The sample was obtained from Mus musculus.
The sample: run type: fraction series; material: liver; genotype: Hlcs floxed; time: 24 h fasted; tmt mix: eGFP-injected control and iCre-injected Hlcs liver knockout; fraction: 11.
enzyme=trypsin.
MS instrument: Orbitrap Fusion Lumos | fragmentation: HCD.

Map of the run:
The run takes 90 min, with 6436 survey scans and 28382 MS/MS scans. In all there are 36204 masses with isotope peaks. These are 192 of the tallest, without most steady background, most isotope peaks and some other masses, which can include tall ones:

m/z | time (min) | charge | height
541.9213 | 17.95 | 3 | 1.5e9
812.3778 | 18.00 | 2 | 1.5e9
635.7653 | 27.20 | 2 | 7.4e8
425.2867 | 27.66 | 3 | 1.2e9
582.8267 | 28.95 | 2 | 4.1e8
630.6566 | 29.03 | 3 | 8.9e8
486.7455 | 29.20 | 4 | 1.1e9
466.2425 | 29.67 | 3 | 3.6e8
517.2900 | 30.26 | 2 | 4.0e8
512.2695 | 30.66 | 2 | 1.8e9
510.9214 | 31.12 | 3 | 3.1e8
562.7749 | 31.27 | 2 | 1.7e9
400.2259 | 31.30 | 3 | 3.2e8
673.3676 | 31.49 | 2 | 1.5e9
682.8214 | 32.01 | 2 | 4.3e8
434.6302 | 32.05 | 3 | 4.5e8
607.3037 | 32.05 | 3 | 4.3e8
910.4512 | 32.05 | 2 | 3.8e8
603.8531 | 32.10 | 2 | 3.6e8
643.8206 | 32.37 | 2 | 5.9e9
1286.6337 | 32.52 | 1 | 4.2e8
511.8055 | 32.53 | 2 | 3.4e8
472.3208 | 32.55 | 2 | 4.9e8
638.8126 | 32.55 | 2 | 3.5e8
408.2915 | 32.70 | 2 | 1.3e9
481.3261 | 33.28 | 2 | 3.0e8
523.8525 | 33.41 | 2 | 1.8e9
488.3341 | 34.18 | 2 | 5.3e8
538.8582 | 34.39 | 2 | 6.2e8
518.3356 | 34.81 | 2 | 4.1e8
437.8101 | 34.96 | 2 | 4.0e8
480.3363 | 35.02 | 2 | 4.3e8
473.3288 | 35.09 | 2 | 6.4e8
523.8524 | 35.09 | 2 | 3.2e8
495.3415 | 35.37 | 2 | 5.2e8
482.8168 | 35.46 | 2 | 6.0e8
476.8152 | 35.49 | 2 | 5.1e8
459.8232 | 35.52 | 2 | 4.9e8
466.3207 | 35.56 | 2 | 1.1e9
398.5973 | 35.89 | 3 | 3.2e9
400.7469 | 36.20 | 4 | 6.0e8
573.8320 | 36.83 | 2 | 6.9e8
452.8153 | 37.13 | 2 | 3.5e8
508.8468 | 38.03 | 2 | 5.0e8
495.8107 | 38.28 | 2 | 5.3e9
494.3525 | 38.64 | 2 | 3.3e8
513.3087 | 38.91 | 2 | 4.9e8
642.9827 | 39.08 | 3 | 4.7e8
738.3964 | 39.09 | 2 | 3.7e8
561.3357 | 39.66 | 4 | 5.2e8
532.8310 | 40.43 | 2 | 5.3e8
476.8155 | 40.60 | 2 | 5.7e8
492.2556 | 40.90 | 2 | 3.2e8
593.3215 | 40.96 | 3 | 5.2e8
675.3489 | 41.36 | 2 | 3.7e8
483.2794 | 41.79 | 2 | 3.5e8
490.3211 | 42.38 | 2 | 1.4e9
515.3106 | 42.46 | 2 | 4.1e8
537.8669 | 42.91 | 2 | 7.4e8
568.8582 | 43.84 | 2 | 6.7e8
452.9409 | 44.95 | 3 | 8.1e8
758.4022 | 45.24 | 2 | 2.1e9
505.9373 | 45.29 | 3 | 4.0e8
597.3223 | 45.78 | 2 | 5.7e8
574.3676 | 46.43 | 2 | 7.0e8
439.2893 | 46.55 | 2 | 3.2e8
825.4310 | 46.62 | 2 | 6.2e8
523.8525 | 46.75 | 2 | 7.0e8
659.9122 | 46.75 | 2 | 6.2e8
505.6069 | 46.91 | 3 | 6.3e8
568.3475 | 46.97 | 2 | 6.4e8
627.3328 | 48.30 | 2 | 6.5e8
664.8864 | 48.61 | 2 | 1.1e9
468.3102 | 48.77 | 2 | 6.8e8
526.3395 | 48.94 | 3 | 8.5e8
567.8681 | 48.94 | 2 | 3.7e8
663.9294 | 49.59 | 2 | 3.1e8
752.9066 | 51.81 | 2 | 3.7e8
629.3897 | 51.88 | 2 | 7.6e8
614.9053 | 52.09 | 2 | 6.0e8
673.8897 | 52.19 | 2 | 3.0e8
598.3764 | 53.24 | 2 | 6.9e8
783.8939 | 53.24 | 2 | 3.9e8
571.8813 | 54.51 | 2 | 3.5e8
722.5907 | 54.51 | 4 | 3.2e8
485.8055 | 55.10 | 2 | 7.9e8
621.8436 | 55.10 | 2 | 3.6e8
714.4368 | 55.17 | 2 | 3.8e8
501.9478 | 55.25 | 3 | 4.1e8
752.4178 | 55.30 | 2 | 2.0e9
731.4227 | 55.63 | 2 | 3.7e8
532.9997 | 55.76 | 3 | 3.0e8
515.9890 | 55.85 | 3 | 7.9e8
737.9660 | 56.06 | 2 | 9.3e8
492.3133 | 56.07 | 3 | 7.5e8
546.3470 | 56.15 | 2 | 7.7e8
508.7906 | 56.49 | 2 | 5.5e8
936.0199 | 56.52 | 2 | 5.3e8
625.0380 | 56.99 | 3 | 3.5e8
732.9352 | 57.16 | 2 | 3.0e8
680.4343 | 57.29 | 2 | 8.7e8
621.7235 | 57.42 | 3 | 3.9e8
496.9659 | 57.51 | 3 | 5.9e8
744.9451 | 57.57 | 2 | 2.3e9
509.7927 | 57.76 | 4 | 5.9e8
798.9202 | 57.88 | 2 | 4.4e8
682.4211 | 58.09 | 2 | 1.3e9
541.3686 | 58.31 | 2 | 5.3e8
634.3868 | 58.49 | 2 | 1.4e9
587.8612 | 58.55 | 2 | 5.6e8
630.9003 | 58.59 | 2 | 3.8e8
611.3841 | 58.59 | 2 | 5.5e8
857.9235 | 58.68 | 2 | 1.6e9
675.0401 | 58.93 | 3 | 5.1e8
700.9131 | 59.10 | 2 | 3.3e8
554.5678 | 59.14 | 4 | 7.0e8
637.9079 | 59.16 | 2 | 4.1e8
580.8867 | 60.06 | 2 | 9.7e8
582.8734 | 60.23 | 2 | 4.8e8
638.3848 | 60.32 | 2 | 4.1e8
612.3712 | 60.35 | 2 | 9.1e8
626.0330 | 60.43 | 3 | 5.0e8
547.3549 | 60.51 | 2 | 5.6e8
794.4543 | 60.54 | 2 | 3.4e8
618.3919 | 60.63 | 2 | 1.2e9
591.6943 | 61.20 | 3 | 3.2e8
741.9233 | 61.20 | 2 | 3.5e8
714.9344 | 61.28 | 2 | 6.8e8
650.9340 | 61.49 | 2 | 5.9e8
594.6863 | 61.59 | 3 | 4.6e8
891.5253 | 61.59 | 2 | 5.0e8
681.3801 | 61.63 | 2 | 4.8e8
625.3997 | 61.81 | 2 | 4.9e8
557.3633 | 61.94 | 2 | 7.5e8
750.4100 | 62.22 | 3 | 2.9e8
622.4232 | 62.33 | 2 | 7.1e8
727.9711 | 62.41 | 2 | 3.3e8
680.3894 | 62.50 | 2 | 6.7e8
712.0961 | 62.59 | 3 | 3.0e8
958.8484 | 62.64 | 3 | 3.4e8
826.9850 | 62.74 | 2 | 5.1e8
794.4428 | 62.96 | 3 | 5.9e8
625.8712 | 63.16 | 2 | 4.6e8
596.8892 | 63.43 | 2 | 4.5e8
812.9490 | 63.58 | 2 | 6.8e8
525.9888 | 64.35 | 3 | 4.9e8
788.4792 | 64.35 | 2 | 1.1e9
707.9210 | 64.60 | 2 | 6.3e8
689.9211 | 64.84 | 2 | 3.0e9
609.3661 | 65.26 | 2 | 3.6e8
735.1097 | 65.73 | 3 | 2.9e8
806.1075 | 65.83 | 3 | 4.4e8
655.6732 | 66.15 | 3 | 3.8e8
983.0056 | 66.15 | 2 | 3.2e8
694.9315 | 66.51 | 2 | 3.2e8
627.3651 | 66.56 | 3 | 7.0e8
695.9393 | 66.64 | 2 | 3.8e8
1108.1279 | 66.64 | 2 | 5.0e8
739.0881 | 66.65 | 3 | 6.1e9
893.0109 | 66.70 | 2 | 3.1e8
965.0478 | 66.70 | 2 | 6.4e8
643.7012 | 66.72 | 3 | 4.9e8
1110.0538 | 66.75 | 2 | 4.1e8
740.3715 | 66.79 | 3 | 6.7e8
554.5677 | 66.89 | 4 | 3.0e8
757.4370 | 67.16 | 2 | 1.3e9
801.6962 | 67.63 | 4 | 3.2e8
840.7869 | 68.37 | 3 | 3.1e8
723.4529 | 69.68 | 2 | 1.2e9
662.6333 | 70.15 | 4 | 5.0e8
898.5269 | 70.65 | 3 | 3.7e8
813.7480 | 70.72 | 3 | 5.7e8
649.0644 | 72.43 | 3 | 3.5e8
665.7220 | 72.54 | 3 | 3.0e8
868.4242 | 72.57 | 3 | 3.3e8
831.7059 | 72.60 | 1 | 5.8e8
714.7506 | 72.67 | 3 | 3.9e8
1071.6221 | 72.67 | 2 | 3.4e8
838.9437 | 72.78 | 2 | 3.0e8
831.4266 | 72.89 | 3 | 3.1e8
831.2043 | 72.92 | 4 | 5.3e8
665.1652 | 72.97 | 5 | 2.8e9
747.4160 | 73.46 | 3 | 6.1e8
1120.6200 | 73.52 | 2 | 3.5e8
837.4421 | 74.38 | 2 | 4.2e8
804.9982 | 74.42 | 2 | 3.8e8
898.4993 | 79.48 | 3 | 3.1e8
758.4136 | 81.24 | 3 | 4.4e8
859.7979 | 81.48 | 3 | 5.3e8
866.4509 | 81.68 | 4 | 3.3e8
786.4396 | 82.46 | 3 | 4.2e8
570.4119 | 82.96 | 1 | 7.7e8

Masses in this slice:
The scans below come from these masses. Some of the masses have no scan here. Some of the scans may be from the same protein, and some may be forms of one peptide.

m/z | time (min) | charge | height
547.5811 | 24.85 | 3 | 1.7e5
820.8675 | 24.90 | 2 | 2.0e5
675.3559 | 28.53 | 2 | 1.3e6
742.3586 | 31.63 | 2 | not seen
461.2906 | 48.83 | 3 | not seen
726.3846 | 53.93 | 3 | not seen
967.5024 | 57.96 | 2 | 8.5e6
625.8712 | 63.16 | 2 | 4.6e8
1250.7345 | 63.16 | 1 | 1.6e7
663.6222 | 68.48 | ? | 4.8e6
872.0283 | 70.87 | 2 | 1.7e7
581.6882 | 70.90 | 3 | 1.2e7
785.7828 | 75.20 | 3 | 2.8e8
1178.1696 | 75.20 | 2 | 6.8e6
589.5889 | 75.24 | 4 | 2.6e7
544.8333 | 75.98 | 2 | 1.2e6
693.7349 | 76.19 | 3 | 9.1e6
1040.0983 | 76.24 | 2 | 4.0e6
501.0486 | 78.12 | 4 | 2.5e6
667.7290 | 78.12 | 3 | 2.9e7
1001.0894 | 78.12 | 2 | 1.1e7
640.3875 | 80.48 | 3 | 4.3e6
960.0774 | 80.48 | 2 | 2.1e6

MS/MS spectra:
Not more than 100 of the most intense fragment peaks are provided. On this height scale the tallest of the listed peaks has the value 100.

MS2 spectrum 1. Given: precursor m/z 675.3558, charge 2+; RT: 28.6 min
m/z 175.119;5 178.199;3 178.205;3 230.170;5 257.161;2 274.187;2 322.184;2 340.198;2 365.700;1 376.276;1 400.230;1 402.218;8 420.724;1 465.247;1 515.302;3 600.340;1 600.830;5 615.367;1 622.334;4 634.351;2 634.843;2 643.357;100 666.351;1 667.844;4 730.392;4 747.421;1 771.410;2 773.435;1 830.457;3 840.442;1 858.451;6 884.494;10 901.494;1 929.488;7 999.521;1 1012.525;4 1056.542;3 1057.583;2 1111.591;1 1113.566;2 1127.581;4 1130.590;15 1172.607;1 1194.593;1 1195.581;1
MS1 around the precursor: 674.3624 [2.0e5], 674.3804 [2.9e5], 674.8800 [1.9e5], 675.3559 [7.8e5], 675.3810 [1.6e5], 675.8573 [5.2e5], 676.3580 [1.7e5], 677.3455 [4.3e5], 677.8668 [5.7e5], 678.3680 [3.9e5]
Candidate peptides:
  [TMT6plex]-GDLQSQAM[Oxidation]VR	confident, 99%
Peak identities:
| m/z | ion |
|---|---|
| 175.119 | y1 |
| 230.170 | tag ion |
| 257.161 | y2-NH3 |
| 274.187 | y2 |
| 402.218 | b2 |
| 515.302 | b3 |
| 615.367 | a4 |
| 643.357 | b4 |
| 666.351 | parent-H2O²⁺ |
| 730.392 | b5 |
| 771.410 | y7-CH4SO |
| 830.457 | a6 |
| 840.442 | b6-H2O |
| 858.451 | b6 |
| 884.494 | y8-CH4SO |
| 901.494 | a7 |
| 929.488 | b7 |
| 999.521 | y9-CH4SO |
| 1012.525 | b8-CH4SO |
| 1111.591 | b9-CH4SO |

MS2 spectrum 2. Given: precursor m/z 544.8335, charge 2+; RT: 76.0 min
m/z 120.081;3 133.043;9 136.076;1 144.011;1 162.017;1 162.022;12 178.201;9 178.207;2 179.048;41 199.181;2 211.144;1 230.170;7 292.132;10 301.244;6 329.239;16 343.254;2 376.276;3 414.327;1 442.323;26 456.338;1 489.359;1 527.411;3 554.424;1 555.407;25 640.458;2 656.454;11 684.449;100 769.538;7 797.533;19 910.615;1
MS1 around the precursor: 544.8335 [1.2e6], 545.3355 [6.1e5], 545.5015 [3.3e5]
Candidate peptides:
  [TMT6plex]-VLIEILC[Carbamidomethyl]	confident, 99%
Peak identities:
| m/z | ion |
|---|---|
| 133.043 | immonium C(cam) |
| 179.048 | y1 |
| 230.170 | tag ion |
| 292.132 | y2 |
| 301.244 | a1 |
| 329.239 | b1 |
| 414.327 | a2 |
| 442.323 | b2 |
| 527.411 | a3 |
| 555.407 | b3 |
| 656.454 | a4 |
| 684.449 | b4 |
| 769.538 | a5 |
| 797.533 | b5 |
| 910.615 | b6 |

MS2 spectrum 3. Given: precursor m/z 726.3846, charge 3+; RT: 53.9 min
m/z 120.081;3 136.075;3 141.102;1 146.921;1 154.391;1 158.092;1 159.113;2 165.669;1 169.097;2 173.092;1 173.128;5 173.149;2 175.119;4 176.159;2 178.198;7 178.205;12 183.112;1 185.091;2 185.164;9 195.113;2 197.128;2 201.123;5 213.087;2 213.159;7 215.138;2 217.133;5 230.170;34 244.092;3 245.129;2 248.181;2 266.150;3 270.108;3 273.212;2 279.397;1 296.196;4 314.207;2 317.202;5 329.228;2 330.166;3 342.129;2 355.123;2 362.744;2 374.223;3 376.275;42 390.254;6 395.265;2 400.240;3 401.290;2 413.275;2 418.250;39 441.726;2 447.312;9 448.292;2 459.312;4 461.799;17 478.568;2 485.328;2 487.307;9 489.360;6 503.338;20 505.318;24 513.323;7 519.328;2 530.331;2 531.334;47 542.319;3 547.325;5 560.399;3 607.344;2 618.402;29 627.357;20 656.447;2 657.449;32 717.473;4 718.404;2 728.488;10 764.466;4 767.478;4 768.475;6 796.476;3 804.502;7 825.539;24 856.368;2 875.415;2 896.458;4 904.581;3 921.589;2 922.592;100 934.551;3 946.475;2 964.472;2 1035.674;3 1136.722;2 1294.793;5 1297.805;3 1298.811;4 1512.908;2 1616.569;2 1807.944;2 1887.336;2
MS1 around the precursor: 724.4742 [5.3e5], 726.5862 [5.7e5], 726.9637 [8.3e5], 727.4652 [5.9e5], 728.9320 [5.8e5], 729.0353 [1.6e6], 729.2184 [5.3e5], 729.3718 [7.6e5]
Candidate peptides:
  IVTVETEDQAGTESVLEK[TMT6plex]	confident, 99%
Peak identities:
| m/z | ion |
|---|---|
| 185.164 | a2 |
| 213.159 | b2 |
| 230.170 | tag ion |
| 296.196 | b3-H2O |
| 314.207 | b3 |
| 330.166 | internal TVE |
| 376.275 | y1 |
| 395.265 | b4-H2O |
| 413.275 | b4 |
| 487.307 | y2-H2O |
| 505.318 | y2 |
| 542.319 | b5 |
| 618.402 | y3 |
| 717.473 | y4 |
| 804.502 | y5 |

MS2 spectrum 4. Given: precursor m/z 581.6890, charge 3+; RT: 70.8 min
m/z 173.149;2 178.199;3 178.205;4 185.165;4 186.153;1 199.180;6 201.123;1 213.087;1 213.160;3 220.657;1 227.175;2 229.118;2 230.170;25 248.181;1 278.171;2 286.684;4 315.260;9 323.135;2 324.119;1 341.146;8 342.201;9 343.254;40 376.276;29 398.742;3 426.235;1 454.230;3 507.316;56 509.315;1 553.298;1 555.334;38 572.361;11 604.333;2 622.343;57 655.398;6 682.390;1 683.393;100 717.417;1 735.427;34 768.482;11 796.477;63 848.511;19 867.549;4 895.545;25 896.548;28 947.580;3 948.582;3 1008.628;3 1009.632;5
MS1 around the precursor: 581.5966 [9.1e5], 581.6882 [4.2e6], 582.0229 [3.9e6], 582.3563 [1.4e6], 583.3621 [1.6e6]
Candidate peptides:
  [TMT6plex]-IPDQLVILDMK[TMT6plex]	confident, 99%
Peak identities:
| m/z | ion |
|---|---|
| 185.165 | internal LV-CO |
| 199.180 | internal IL-CO |
| 201.123 | internal LD-CO |
| 213.087 | internal PD |
| 213.160 | internal LV |
| 227.175 | internal IL |
| 229.118 | internal LD |
| 230.170 | tag ion |
| 315.260 | a1 |
| 341.146 | internal PDQ |
| 342.201 | internal ILD |
| 343.254 | b1 |
| 376.276 | y1 |
| 454.230 | internal PDQL |
| 507.316 | y2 |
| 553.298 | internal PDQLV |
| 555.334 | b3 |
| 604.333 | y3-H2O |
| 622.343 | y3 |
| 655.398 | a4 |
| 683.393 | b4 |
| 717.417 | y4-H2O |
| 735.427 | y4 |
| 768.482 | a5 |
| 796.477 | b5 |
| 848.511 | y5 |
| 867.549 | a6 |
| 895.545 | b6 |
| 896.548 | b6 isotope |
| 947.580 | y6 |
| 948.582 | y6 isotope |
| 1008.628 | b7 |

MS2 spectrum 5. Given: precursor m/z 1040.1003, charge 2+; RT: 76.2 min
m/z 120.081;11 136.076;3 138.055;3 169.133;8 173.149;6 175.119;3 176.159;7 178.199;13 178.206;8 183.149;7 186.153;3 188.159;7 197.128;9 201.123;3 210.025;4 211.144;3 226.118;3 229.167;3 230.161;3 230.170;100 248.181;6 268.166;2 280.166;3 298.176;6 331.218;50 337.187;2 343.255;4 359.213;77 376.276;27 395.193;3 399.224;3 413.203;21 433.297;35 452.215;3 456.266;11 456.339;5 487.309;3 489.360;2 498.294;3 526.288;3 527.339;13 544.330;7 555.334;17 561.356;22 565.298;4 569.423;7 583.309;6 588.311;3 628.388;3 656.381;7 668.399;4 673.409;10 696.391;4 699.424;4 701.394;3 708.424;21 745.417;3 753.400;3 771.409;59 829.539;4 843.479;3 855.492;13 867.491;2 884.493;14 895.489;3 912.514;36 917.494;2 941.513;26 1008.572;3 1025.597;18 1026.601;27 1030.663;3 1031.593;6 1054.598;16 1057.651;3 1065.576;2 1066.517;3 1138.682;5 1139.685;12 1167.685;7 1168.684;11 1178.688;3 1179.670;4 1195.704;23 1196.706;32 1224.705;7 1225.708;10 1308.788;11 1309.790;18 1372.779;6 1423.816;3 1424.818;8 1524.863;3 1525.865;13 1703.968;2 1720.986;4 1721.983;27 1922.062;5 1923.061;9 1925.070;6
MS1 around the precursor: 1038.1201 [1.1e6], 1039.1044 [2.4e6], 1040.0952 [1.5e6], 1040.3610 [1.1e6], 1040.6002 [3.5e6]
Candidate peptides:
  [TMT6plex]-EPVTDIGLLGFFQGK[TMT6plex]	confident, 99%
Peak identities:
| m/z | ion |
|---|---|
| 120.081 | immonium F |
| 169.133 | internal PV-CO |
| 197.128 | internal PV |
| 201.123 | internal VT |
| 230.170 | tag ion |
| 280.166 | internal PVT-H2O |
| 298.176 | internal PVT |
| 331.218 | a1 |
| 359.213 | b1 |
| 376.276 | y1 |
| 399.224 | internal DIGL |
| 413.203 | internal PVTD |
| 433.297 | y2 |
| 456.266 | b2 |
| 526.288 | internal PVTDI |
| 527.339 | a3 |
| 544.330 | y3-NH3 |
| 555.334 | b3 |
| 561.356 | y3 |
| 583.309 | internal PVTDIG |
| 628.388 | a4 |
| 656.381 | b4 |
| 708.424 | y4 |
| 753.400 | b5-H2O |
| 771.409 | b5 |
| 855.492 | y5 |
| 884.493 | b6 |
| 895.489 | y6-NH3 |
| 912.514 | y6 |
| 941.513 | b7 |
| 1008.572 | y7-NH3 |
| 1025.597 | y7 |
| 1026.601 | a8 |
| 1031.593 | parent-NH3²⁺ |
| 1054.598 | b8 |
| 1138.682 | y8 |
| 1139.685 | a9 |
| 1167.685 | b9 |
| 1195.704 | y9 |
| 1196.706 | a10 |
| 1224.705 | b10 |
| 1225.708 | b10 isotope |
| 1308.788 | y10 |
| 1309.790 | y10 isotope |
| 1423.816 | y11 |
| 1524.863 | y12 |
| 1703.968 | y14-NH3 |
| 1720.986 | y14 |

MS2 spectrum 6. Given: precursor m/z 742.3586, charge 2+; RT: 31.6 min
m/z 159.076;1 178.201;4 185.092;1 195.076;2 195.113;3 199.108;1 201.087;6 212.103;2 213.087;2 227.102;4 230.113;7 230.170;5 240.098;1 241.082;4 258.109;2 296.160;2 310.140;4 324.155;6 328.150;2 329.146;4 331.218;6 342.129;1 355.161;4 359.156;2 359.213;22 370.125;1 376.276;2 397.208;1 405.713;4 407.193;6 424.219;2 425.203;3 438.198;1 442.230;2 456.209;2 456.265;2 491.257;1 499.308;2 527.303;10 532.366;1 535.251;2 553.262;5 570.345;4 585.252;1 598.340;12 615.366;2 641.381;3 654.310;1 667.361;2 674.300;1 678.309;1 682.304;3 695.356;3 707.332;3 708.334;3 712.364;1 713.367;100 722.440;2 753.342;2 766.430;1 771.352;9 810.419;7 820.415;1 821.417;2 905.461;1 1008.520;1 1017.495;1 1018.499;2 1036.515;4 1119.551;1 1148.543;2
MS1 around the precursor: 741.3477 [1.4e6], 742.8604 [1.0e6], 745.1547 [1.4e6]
Candidate peptides:
  [TMT6plex]-EPAADPPETQEA	confident, 99%
Peak identities:
| m/z | ion |
|---|---|
| 185.092 | internal DP-CO |
| 195.113 | internal PP |
| 199.108 | internal PE-CO |
| 201.087 | y2-H2O |
| 212.103 | internal TQ-H2O |
| 213.087 | internal DP |
| 227.102 | internal PE |
| 230.113 | internal TQ |
| 230.170 | tag ion |
| 240.098 | internal QE-H2O |
| 258.109 | internal QE |
| 310.140 | internal DPP |
| 324.155 | internal PPE |
| 328.150 | internal PET |
| 329.146 | y3-H2O |
| 331.218 | a1 |
| 355.161 | internal PAAD |
| 359.156 | internal ETQ |
| 359.213 | b1 |
| 425.203 | internal PPET |
| 456.209 | internal PETQ |
| 456.265 | b2 |
| 499.308 | a3 |
| 527.303 | b3 |
| 553.262 | internal PPETQ |
| 570.345 | a4 |
| 585.252 | internal PETQE |
| 598.340 | b4 |
| 674.300 | y6 |
| 682.304 | internal PPETQE |
| 695.356 | b5-H2O |
| 713.367 | b5 |
| 753.342 | y7-H2O |
| 771.352 | y7 |
| 810.419 | b6 |
| 1008.520 | a8 |
| 1018.499 | b8-H2O |
| 1036.515 | b8 |
| 1119.551 | b9-H2O |

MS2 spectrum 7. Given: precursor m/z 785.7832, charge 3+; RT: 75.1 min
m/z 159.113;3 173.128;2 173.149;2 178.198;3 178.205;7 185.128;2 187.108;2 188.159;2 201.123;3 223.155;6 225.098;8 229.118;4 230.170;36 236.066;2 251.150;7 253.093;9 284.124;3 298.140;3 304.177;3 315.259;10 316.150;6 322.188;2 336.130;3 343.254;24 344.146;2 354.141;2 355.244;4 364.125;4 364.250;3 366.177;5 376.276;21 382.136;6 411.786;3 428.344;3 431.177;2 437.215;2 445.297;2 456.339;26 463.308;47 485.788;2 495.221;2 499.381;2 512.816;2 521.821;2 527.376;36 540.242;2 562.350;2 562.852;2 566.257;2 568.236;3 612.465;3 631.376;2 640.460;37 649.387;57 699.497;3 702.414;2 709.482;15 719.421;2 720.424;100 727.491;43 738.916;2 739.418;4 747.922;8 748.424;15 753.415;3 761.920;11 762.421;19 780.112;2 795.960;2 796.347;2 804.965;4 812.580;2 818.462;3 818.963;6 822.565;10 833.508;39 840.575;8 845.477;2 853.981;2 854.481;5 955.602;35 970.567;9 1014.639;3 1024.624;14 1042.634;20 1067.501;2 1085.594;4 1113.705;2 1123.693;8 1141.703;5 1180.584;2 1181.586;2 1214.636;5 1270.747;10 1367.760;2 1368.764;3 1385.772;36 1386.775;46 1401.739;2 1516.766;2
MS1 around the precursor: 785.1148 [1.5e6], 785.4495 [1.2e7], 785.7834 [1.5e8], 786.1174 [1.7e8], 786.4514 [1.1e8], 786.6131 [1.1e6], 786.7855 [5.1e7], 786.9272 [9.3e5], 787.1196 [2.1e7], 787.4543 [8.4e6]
Candidate peptides:
  [TMT6plex]-LIALSIDSVEDHLAWSK[TMT6plex]	confident, 99%
Peak identities:
| m/z | ion |
|---|---|
| 159.113 | internal SV-CO |
| 173.128 | internal LS-CO |
| 185.128 | internal IA |
| 187.108 | internal SV |
| 201.123 | internal LS |
| 223.155 | y2-H2O²⁺ |
| 225.098 | internal DH-CO |
| 229.118 | internal ID |
| 230.170 | tag ion |
| 251.150 | internal HL |
| 253.093 | internal DH |
| 298.140 | internal SID-H2O |
| 315.259 | a1 |
| 316.150 | internal SID |
| 322.188 | internal HLA |
| 343.254 | b1 |
| 344.146 | internal VED |
| 364.125 | internal EDH-H2O |
| 366.177 | internal DHL |
| 376.276 | y1 |
| 382.136 | internal EDH |
| 428.344 | a2 |
| 431.177 | internal DSVE |
| 437.215 | internal DHLA |
| 445.297 | y2-H2O |
| 456.339 | b2 |
| 463.308 | y2 |
| 485.788 | y6²⁺ |
| 495.221 | internal EDHL |
| 499.381 | a3 |
| 527.376 | b3 |
| 612.465 | a4 |
| 631.376 | y3-H2O |
| 640.460 | b4 |
| 649.387 | y3 |
| 699.497 | a5 |
| 702.414 | y4-H2O |
| 709.482 | b5-H2O |
| 720.424 | y4 |
| 727.491 | b5 |
| 761.920 | b12²⁺ |
| 762.421 | b12²⁺ isotope |
| 780.112 | parent-NH3³⁺ |
| 812.580 | a6 |
| 818.462 | b13²⁺ |
| 822.565 | b6-H2O |
| 833.508 | y5 |
| 840.575 | b6 |
| 853.981 | b14²⁺ |
| 955.602 | b7 |
| 970.567 | y6 |
| 1014.639 | a8 |
| 1024.624 | b8-H2O |
| 1042.634 | b8 |
| 1085.594 | y7 |
| 1113.705 | a9 |
| 1123.693 | b9-H2O |
| 1141.703 | b9 |
| 1214.636 | y8 |
| 1270.747 | b10 |
| 1367.760 | b11-H2O |
| 1368.764 | b11-H2O isotope |
| 1385.772 | b11 |
| 1386.775 | b11 isotope |

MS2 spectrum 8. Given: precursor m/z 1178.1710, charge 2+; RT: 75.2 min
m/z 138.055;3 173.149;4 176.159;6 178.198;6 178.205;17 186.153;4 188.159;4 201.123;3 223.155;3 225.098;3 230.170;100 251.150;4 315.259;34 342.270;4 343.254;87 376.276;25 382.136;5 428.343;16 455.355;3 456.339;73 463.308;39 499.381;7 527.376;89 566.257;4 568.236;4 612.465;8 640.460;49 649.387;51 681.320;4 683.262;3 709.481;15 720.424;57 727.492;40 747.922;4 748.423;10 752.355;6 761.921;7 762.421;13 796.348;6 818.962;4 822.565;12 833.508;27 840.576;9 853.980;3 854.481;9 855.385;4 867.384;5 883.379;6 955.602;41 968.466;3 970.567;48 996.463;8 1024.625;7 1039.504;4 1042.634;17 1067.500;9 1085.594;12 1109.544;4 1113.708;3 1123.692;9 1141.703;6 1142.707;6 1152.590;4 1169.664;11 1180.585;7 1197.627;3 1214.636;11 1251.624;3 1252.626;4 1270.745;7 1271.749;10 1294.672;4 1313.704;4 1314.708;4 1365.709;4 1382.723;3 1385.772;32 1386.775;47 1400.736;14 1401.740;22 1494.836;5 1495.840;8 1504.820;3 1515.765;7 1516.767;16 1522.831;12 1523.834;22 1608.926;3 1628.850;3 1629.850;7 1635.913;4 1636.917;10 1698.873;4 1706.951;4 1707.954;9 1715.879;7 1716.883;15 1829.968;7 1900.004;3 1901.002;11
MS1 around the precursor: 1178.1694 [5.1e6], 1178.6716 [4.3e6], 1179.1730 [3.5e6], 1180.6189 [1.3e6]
Same neutral mass as scan 7, in a different charge state and at about the same time. Shared peaks include that scan's y1, y2, y3, y4, y5, y6, y7 and y8.
Candidate peptides:
  [TMT6plex]-LIALSIDSVEDHLAWSK[TMT6plex]	confident, 99%
Peak identities:
| m/z | ion |
|---|---|
| 201.123 | internal LS |
| 223.155 | internal HL-CO |
| 230.170 | tag ion |
| 251.150 | internal HL |
| 315.259 | a1 |
| 343.254 | b1 |
| 376.276 | y1 |
| 382.136 | internal EDH |
| 428.343 | a2 |
| 456.339 | b2 |
| 463.308 | y2 |
| 499.381 | a3 |
| 527.376 | b3 |
| 612.465 | a4 |
| 640.460 | b4 |
| 649.387 | y3 |
| 709.481 | b5-H2O |
| 720.424 | y4 |
| 727.492 | b5 |
| 761.921 | b12²⁺ |
| 822.565 | b6-H2O |
| 833.508 | y5 |
| 840.576 | b6 |
| 853.980 | b14²⁺ |
| 955.602 | b7 |
| 970.567 | y6 |
| 1024.625 | b8-H2O |
| 1042.634 | b8 |
| 1085.594 | y7 |
| 1113.708 | a9 |
| 1123.692 | b9-H2O |
| 1141.703 | b9 |
| 1142.707 | b9 isotope |
| 1169.664 | parent-NH3²⁺ |
| 1214.636 | y8 |
| 1270.745 | b10 |
| 1271.749 | b10 isotope |
| 1313.704 | y9 |
| 1314.708 | y9 isotope |
| 1382.723 | y10-H2O |
| 1385.772 | b11 |
| 1386.775 | b11 isotope |
| 1400.736 | y10 |
| 1401.740 | y10 isotope |
| 1494.836 | a12 |
| 1495.840 | a12 isotope |
| 1504.820 | b12-H2O |
| 1515.765 | y11 |
| 1522.831 | b12 |
| 1628.850 | y12 |
| 1635.913 | b13 |
| 1706.951 | b14 |
| 1715.879 | y13 |
| 1900.004 | y15 |

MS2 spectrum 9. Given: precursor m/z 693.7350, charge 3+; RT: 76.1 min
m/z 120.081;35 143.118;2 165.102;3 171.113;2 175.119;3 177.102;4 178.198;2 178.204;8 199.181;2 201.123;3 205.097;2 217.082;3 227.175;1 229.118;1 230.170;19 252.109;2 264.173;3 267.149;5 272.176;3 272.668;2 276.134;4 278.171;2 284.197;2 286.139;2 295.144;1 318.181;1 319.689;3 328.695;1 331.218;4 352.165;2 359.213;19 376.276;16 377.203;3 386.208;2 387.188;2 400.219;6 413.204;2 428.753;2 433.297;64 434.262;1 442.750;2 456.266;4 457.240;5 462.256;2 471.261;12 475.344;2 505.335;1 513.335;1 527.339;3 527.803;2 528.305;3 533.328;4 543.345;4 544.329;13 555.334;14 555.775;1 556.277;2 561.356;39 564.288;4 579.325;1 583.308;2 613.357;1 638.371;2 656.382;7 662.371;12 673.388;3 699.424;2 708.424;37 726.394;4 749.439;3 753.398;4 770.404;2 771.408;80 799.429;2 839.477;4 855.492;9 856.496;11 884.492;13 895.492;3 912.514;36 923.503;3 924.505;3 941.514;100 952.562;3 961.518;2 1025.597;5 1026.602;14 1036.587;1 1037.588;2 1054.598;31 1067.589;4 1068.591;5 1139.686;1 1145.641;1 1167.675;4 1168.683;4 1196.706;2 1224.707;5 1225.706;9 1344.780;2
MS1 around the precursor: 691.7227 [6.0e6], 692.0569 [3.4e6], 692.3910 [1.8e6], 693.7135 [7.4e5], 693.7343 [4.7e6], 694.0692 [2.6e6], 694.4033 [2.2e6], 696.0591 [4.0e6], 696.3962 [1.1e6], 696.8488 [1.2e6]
The same neutral mass as scan 5, in a different charge state and at about the same time. Recurring here: scan 5's b10, y1, y2, y3, y4, y5, y6 and y7.
Candidate peptides:
  [TMT6plex]-EPVTDIGLLGFFQGK[TMT6plex]	confident, 99%
Peak identities:
| m/z | ion |
|---|---|
| 120.081 | immonium F |
| 143.118 | internal IG-CO |
| 171.113 | internal IG |
| 177.102 | internal GF-CO |
| 199.181 | internal LL-CO |
| 201.123 | internal VT |
| 205.097 | internal GF |
| 217.082 | internal TD |
| 227.175 | internal LL |
| 229.118 | internal DI |
| 230.170 | tag ion |
| 267.149 | internal FF-CO |
| 272.668 | y3-NH3²⁺ |
| 276.134 | internal FQ |
| 284.197 | internal IGL |
| 286.139 | internal DIG |
| 295.144 | internal FF |
| 318.181 | internal LGF |
| 331.218 | a1 |
| 352.165 | internal GFF |
| 359.213 | b1 |
| 376.276 | y1 |
| 387.188 | internal TDIG |
| 413.204 | internal PVTD |
| 433.297 | y2 |
| 456.266 | b2 |
| 527.339 | a3 |
| 543.345 | y3-H2O |
| 544.329 | y3-NH3 |
| 555.334 | b3 |
| 561.356 | y3 |
| 583.308 | internal PVTDIG |
| 638.371 | b4-H2O |
| 656.382 | b4 |
| 708.424 | y4 |
| 753.398 | b5-H2O |
| 771.408 | b5 |
| 855.492 | y5 |
| 856.496 | a6 |
| 884.492 | b6 |
| 895.492 | y6-NH3 |
| 912.514 | y6 |
| 923.503 | b7-H2O |
| 924.505 | b7-H2O isotope |
| 941.514 | b7 |
| 1025.597 | y7 |
| 1026.602 | a8 |
| 1036.587 | b8-H2O |
| 1037.588 | b8-H2O isotope |
| 1054.598 | b8 |
| 1139.686 | a9 |
| 1167.675 | b9 |
| 1168.683 | b9 isotope |
| 1196.706 | a10 |
| 1224.707 | b10 |
Another precursor seems to contribute: [TMT6plex]-FGVEHNVDIIFASFVR [z=3] - y1 175.119, b2 434.262, b3 533.328, y5 579.325, b4 662.371, y6 726.394, b5 799.429, y7 839.477, y8 952.562, y9 1067.589

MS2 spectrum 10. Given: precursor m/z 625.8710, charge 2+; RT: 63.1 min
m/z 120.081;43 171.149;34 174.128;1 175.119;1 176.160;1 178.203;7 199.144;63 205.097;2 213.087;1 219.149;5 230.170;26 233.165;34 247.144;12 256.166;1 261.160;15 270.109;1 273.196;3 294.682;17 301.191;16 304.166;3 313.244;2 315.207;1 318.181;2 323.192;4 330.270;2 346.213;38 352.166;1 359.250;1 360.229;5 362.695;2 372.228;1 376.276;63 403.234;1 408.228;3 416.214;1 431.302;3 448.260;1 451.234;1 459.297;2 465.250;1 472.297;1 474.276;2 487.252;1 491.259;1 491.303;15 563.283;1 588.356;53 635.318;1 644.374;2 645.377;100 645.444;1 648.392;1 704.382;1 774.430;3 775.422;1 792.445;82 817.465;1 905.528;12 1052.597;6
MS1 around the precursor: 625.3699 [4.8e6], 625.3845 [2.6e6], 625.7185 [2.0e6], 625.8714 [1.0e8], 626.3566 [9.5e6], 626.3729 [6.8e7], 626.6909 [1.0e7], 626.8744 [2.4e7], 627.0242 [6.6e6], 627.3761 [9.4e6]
Candidate peptides:
  VVFIFGPDK[TMT6plex]	confident, 99%
Peak identities:
| m/z | ion |
|---|---|
| 120.081 | immonium F |
| 171.149 | a2 |
| 199.144 | b2 |
| 205.097 | internal FG |
| 213.087 | internal PD |
| 219.149 | internal VF-CO |
| 230.170 | tag ion |
| 233.165 | internal FI-CO |
| 247.144 | internal VF |
| 261.160 | internal FI |
| 270.109 | internal GPD |
| 318.181 | internal IFG |
| 323.192 | y4²⁺ |
| 346.213 | b3 |
| 359.250 | y1-NH3 |
| 360.229 | internal VFI |
| 376.276 | y1 |
| 408.228 | internal FIF |
| 431.302 | a4 |
| 459.297 | b4 |
| 465.250 | internal FIFG |
| 474.276 | y2-NH3 |
| 491.303 | y2 |
| 588.356 | y3 |
| 645.377 | y4 |
| 774.430 | y5-H2O |
| 775.422 | y5-NH3 |
| 792.445 | y5 |
| 905.528 | y6 |
| 1052.597 | y7 |

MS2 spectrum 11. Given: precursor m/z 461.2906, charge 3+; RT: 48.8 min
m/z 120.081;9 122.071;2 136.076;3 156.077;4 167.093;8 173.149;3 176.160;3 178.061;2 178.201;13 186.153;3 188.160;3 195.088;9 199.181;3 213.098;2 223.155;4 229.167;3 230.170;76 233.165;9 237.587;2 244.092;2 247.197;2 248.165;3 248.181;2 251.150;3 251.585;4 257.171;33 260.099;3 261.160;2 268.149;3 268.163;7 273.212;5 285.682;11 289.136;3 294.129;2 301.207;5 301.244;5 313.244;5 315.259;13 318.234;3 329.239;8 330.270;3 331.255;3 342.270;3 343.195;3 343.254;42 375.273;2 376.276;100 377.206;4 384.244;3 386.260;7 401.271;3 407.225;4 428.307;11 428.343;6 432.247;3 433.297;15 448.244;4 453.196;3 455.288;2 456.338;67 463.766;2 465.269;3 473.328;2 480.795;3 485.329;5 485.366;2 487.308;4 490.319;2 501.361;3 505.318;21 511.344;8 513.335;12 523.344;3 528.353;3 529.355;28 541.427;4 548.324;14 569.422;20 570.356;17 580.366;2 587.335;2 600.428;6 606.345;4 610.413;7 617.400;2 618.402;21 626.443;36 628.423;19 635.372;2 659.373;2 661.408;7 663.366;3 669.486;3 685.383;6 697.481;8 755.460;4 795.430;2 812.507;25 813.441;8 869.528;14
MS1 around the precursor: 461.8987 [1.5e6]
Candidate peptides:
  [TMT6plex]-LLIGADGHK[TMT6plex]	confident, 99%
Peak identities:
| m/z | ion |
|---|---|
| 167.093 | internal GH-CO |
| 195.088 | internal GH |
| 230.170 | tag ion |
| 244.092 | internal GAD |
| 257.171 | y2²⁺ |
| 285.682 | y3²⁺ |
| 315.259 | a1 |
| 343.195 | y4²⁺ |
| 343.254 | b1 |
| 376.276 | y1 |
| 407.225 | y6²⁺ |
| 428.343 | a2 |
| 455.288 | parent-H2O³⁺ |
| 456.338 | b2 |
| 463.766 | y7²⁺ |
| 513.335 | y2 |
| 541.427 | a3 |
| 569.422 | b3 |
| 570.356 | y3 |
| 626.443 | b4 |
| 669.486 | a5 |
| 685.383 | y4 |
| 697.481 | b5 |
| 795.430 | y6-H2O |
| 812.507 | b6 |
| 813.441 | y6 |
| 869.528 | b7 |

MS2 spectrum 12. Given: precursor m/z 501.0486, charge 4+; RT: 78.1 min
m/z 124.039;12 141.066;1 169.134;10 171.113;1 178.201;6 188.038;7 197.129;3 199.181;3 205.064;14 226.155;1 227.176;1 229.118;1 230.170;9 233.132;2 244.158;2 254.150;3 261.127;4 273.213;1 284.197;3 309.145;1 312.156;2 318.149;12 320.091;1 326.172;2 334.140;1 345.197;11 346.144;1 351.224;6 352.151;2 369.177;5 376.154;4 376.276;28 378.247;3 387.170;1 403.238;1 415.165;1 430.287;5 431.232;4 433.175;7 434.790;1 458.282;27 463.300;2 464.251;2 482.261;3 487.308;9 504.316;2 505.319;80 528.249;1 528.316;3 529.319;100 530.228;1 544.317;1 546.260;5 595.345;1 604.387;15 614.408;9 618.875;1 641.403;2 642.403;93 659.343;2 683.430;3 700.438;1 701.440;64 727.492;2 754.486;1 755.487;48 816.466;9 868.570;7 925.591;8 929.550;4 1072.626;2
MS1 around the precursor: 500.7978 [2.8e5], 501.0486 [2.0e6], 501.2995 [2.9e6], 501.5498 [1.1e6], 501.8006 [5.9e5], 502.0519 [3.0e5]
Candidate peptides:
  [TMT6plex]-DLAILLGM[Oxidation]LDPVEK[TMT6plex]	confident, 99%
Peak identities:
| m/z | ion |
|---|---|
| 169.134 | internal PV-CO |
| 171.113 | internal LG |
| 197.129 | internal PV |
| 199.181 | internal IL-CO |
| 205.064 | internal GM[Oxidation] |
| 227.176 | internal IL |
| 229.118 | internal LD |
| 230.170 | tag ion |
| 233.132 | internal M[Oxidation]L-CO |
| 244.158 | y2-H2O²⁺ |
| 261.127 | internal M[Oxidation]L |
| 284.197 | internal LLG |
| 312.156 | internal DPV |
| 318.149 | internal LGM[Oxidation] |
| 326.172 | internal LDP |
| 345.197 | b1 |
| 351.224 | y4²⁺ |
| 376.154 | internal M[Oxidation]LD |
| 376.276 | y1 |
| 430.287 | a2 |
| 431.232 | internal LLGM[Oxidation] |
| 433.175 | internal GM[Oxidation]LD |
| 458.282 | b2 |
| 487.308 | y2-H2O |
| 505.319 | y2 |
| 529.319 | b3 |
| 604.387 | y3 |
| 614.408 | a4 |
| 642.403 | b4 |
| 683.430 | y4-H2O |
| 701.440 | y4 |
| 727.492 | a5 |
| 755.487 | b5 |
| 816.466 | y5 |
| 868.570 | b6 |
| 925.591 | b7 |
| 929.550 | y6 |
| 1072.626 | b8 |

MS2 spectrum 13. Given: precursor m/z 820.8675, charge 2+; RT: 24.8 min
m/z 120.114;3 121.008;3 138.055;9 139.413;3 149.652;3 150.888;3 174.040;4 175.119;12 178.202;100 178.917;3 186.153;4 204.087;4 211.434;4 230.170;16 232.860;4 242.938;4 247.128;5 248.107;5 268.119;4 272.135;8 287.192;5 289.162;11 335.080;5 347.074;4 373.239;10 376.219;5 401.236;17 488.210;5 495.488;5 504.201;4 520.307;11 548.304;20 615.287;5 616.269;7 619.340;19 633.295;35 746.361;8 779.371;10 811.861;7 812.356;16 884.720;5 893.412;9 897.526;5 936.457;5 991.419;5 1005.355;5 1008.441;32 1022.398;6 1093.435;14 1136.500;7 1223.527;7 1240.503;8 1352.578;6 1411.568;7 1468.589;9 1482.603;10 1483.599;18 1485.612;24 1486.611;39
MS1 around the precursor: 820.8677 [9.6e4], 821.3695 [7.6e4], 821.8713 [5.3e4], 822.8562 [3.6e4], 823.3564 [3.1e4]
Candidate peptides:
  [TMT6plex]-GNFAC[Carbamidomethyl]NDQSENR	confident, 99%
Peak identities:
| m/z | ion |
|---|---|
| 175.119 | y1 |
| 230.170 | tag ion |
| 272.135 | y2-NH3 |
| 287.192 | b1 |
| 289.162 | y2 |
| 373.239 | a2 |
| 401.236 | b2 |
| 488.210 | y4-NH3 |
| 520.307 | a3 |
| 548.304 | b3 |
| 615.287 | y5-H2O |
| 616.269 | y5-NH3 |
| 619.340 | b4 |
| 633.295 | y5 |
| 779.371 | b5 |
| 811.861 | parent-H2O²⁺ |
| 812.356 | parent-NH3²⁺ |
| 893.412 | b6 |
| 991.419 | b7-NH3 |
| 1008.441 | b7 |
| 1022.398 | y8 |
| 1093.435 | y9 |
| 1136.500 | b8 |
| 1223.527 | b9 |
| 1240.503 | y10 |
| 1352.578 | b10 |

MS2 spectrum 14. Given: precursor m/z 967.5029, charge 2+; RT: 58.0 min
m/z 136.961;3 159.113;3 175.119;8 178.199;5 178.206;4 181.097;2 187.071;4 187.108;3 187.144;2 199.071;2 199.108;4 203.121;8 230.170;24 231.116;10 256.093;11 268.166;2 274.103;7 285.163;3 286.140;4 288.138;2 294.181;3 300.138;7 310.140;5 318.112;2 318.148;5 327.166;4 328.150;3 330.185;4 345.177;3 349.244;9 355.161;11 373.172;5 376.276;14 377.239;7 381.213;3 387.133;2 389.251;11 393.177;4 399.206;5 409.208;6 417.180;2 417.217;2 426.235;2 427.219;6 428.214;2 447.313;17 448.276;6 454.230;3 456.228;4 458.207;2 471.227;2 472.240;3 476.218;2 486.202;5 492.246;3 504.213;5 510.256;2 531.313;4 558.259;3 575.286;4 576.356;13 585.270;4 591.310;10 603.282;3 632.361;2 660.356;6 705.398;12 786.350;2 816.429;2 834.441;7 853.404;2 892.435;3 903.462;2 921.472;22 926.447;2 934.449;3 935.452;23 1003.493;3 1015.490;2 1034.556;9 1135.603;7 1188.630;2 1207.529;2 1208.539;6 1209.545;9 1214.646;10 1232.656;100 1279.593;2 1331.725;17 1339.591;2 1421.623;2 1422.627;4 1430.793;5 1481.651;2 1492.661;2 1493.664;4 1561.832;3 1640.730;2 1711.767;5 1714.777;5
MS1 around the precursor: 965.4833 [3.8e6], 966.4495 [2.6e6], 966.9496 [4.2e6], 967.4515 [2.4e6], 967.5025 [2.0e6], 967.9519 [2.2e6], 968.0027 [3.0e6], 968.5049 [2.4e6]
Candidate peptides:
  GESVMVVPTLSEEEAK[TMT6plex]	confident, 99%
Peak identities:
| m/z | ion |
|---|---|
| 159.113 | internal SV-CO |
| 181.097 | internal PT-H2O |
| 187.071 | b2 |
| 187.108 | internal SV |
| 199.108 | internal PT |
| 203.121 | internal VM-CO |
| 230.170 | tag ion |
| 231.116 | internal VM |
| 256.093 | b3-H2O |
| 274.103 | b3 |
| 300.138 | internal SVM-H2O |
| 318.148 | internal SVM |
| 330.185 | internal VMV |
| 345.177 | a4 |
| 355.161 | b4-H2O |
| 373.172 | b4 |
| 376.276 | y1 |
| 417.217 | internal SVMV |
| 447.313 | y2 |
| 476.218 | a5 |
| 486.202 | b5-H2O |
| 504.213 | b5 |
| 575.286 | a6 |
| 576.356 | y3 |
| 585.270 | b6-H2O |
| 603.282 | b6 |
| 705.398 | y4 |
| 816.429 | y5-H2O |
| 834.441 | y5 |
| 903.462 | y6-H2O |
| 921.472 | y6 |
| 1034.556 | y7 |
| 1135.603 | y8 |
| 1214.646 | y9-H2O |
| 1232.656 | y9 |
| 1331.725 | y10 |
| 1430.793 | y11 |
| 1561.832 | y12 |

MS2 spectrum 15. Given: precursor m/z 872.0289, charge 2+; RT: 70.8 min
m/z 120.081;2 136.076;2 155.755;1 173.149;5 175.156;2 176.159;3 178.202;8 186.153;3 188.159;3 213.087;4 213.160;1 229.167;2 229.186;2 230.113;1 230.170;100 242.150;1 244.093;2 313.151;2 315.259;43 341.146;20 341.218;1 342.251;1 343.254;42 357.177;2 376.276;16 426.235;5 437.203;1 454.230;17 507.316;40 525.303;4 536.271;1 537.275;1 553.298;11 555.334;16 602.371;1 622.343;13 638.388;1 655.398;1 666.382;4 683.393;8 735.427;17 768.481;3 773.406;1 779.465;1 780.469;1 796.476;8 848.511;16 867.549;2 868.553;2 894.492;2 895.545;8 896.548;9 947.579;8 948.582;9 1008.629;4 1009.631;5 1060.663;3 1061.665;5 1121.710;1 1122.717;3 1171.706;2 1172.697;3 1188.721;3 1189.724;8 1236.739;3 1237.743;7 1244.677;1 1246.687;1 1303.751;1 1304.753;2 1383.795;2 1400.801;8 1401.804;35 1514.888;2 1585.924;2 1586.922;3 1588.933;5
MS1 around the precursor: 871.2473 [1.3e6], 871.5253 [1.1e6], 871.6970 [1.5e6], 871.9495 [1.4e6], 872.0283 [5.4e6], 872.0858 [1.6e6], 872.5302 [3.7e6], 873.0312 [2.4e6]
The same neutral mass as scan 4, in a different charge state and at about the same time. The peaks in common include scan 4's b6, b7, y1, y2, y3, y4, y5 and y6.
Candidate peptides:
  [TMT6plex]-IPDQLVILDMK[TMT6plex]	confident, 99%
Peak identities:
| m/z | ion |
|---|---|
| 213.087 | internal PD |
| 213.160 | internal LV |
| 230.170 | tag ion |
| 242.150 | internal QL |
| 244.093 | internal DQ |
| 315.259 | a1 |
| 341.146 | internal PDQ |
| 341.218 | internal QLV |
| 343.254 | b1 |
| 357.177 | internal DQL |
| 376.276 | y1 |
| 454.230 | internal PDQL |
| 507.316 | y2 |
| 553.298 | internal PDQLV |
| 555.334 | b3 |
| 622.343 | y3 |
| 655.398 | a4 |
| 666.382 | internal PDQLVI |
| 683.393 | b4 |
| 735.427 | y4 |
| 768.481 | a5 |
| 796.476 | b5 |
| 848.511 | y5 |
| 867.549 | a6 |
| 895.545 | b6 |
| 947.579 | y6 |
| 948.582 | y6 isotope |
| 1008.629 | b7 |
| 1009.631 | b7 isotope |
| 1060.663 | y7 |
| 1121.710 | b8 |
| 1171.706 | y8-NH3 |
| 1188.721 | y8 |
| 1236.739 | b9 |
| 1303.751 | y9 |
| 1400.801 | y10 |

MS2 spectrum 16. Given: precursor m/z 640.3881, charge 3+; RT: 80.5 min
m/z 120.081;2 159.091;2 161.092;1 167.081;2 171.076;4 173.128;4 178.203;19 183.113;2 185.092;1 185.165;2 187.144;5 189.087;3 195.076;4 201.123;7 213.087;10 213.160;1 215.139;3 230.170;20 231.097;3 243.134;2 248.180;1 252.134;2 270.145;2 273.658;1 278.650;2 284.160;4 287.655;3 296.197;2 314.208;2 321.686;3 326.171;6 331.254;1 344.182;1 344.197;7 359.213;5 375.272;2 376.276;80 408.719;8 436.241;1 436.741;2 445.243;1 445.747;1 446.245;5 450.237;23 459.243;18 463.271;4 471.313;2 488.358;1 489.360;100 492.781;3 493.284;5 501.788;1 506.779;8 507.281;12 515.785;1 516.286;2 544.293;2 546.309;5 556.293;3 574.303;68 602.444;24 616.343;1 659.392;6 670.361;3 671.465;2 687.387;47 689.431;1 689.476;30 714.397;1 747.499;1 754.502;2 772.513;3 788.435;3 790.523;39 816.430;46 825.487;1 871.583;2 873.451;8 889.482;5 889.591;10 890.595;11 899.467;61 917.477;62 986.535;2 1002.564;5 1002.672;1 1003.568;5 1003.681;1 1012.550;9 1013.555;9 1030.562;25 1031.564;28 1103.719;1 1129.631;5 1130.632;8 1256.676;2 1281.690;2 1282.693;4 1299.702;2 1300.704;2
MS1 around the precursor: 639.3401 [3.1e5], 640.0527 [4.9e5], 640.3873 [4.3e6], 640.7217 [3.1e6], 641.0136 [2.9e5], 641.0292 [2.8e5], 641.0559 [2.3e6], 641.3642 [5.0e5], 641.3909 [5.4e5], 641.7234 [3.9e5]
Candidate peptides:
  [TMT6plex]-ESQIETLVTSLLK[TMT6plex]	confident, 99%
Peak identities:
| m/z | ion |
|---|---|
| 161.092 | internal TS-CO |
| 171.076 | internal TS-H2O |
| 173.128 | internal VT-CO |
| 183.113 | internal VT-H2O |
| 185.165 | internal LV-CO |
| 187.144 | internal TL-CO |
| 189.087 | internal TS |
| 201.123 | internal VT |
| 213.087 | internal ET-H2O |
| 213.160 | internal LV |
| 215.139 | internal TL |
| 230.170 | tag ion |
| 231.097 | internal ET |
| 243.134 | internal IE |
| 296.197 | internal TLV-H2O |
| 314.208 | internal TLV |
| 326.171 | internal IET-H2O |
| 344.182 | internal IET |
| 359.213 | b1 |
| 376.276 | y1 |
| 446.245 | b2 |
| 489.360 | y2 |
| 546.309 | a3 |
| 556.293 | b3-H2O |
| 574.303 | b3 |
| 602.444 | y3 |
| 659.392 | a4 |
| 670.361 | b4-NH3 |
| 671.465 | y4-H2O |
| 687.387 | b4 |
| 689.476 | y4 |
| 772.513 | y5-H2O |
| 788.435 | a5 |
| 790.523 | y5 |
| 816.430 | b5 |
| 871.583 | y6-H2O |
| 889.482 | a6 |
| 889.591 | y6 |
| 890.595 | y6 isotope |
| 899.467 | b6-H2O |
| 917.477 | b6 |
| 1002.564 | a7 |
| 1002.672 | y7 |
| 1003.568 | a7 isotope |
| 1003.681 | y7 isotope |
| 1012.550 | b7-H2O |
| 1013.555 | b7-H2O isotope |
| 1030.562 | b7 |
| 1031.564 | b7 isotope |
| 1103.719 | y8 |
| 1129.631 | b8 |
| 1299.702 | b10-H2O |
| 1300.704 | b10-H2O isotope |

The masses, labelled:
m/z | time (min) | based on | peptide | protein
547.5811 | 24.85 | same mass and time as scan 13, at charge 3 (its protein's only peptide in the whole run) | [TMT6plex]-GNFAC[Carbamidomethyl]NDQSENR | Scaf11 (rests on one peptide)
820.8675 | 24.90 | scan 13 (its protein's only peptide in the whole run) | [TMT6plex]-GNFAC[Carbamidomethyl]NDQSENR | Scaf11 (rests on one peptide)
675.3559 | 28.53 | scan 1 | [TMT6plex]-GDLQSQAM[Oxidation]VR | Col14a1
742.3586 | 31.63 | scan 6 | [TMT6plex]-EPAADPPETQEA | Mia2
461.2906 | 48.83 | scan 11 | [TMT6plex]-LLIGADGHK[TMT6plex] | Coq6
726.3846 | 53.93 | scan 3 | IVTVETEDQAGTESVLEK[TMT6plex] | Mia2
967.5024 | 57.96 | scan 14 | GESVMVVPTLSEEEAK[TMT6plex] | Prdx6
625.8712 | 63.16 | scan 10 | VVFIFGPDK[TMT6plex] | Prdx6
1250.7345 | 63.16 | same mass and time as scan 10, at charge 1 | VVFIFGPDK[TMT6plex] | Prdx6
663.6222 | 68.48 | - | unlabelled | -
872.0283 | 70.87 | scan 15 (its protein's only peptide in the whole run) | [TMT6plex]-IPDQLVILDMK[TMT6plex] | Tmed10 (rests on one peptide)
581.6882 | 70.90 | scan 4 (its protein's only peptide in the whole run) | [TMT6plex]-IPDQLVILDMK[TMT6plex] | Tmed10 (rests on one peptide)
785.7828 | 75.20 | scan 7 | [TMT6plex]-LIALSIDSVEDHLAWSK[TMT6plex] | Prdx6
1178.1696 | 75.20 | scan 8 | [TMT6plex]-LIALSIDSVEDHLAWSK[TMT6plex] | Prdx6
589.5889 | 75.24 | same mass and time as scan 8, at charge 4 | [TMT6plex]-LIALSIDSVEDHLAWSK[TMT6plex] | Prdx6
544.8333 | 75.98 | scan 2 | [TMT6plex]-VLIEILC[Carbamidomethyl] | Anxa7
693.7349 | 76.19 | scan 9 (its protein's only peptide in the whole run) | [TMT6plex]-EPVTDIGLLGFFQGK[TMT6plex] | Isoc2b (rests on one peptide)
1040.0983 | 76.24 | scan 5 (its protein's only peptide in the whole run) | [TMT6plex]-EPVTDIGLLGFFQGK[TMT6plex] | Isoc2b (rests on one peptide)
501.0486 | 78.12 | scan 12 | [TMT6plex]-DLAILLGM[Oxidation]LDPVEK[TMT6plex] | Prdx6
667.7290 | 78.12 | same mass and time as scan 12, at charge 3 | [TMT6plex]-DLAILLGM[Oxidation]LDPVEK[TMT6plex] | Prdx6
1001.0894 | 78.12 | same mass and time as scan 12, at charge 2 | [TMT6plex]-DLAILLGM[Oxidation]LDPVEK[TMT6plex] | Prdx6
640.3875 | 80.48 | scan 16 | [TMT6plex]-ESQIETLVTSLLK[TMT6plex] | Mia2
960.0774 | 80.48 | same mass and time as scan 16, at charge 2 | [TMT6plex]-ESQIETLVTSLLK[TMT6plex] | Mia2

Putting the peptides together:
- Scans 3, 6 and 16: 3 peptides of Melanoma inhibitory activity protein 2 (Mia2, Q91ZV0). These scans cover residues 426-443, 858-870 and 1385-1396 of its 1396 residues.
- Scans 7, 8, 10, 12 and 14: 4 peptides of Peroxiredoxin-6 (Prdx6, O08709). These scans cover residues 68-84, 109-122, 133-141 and 184-199 of its 224 residues.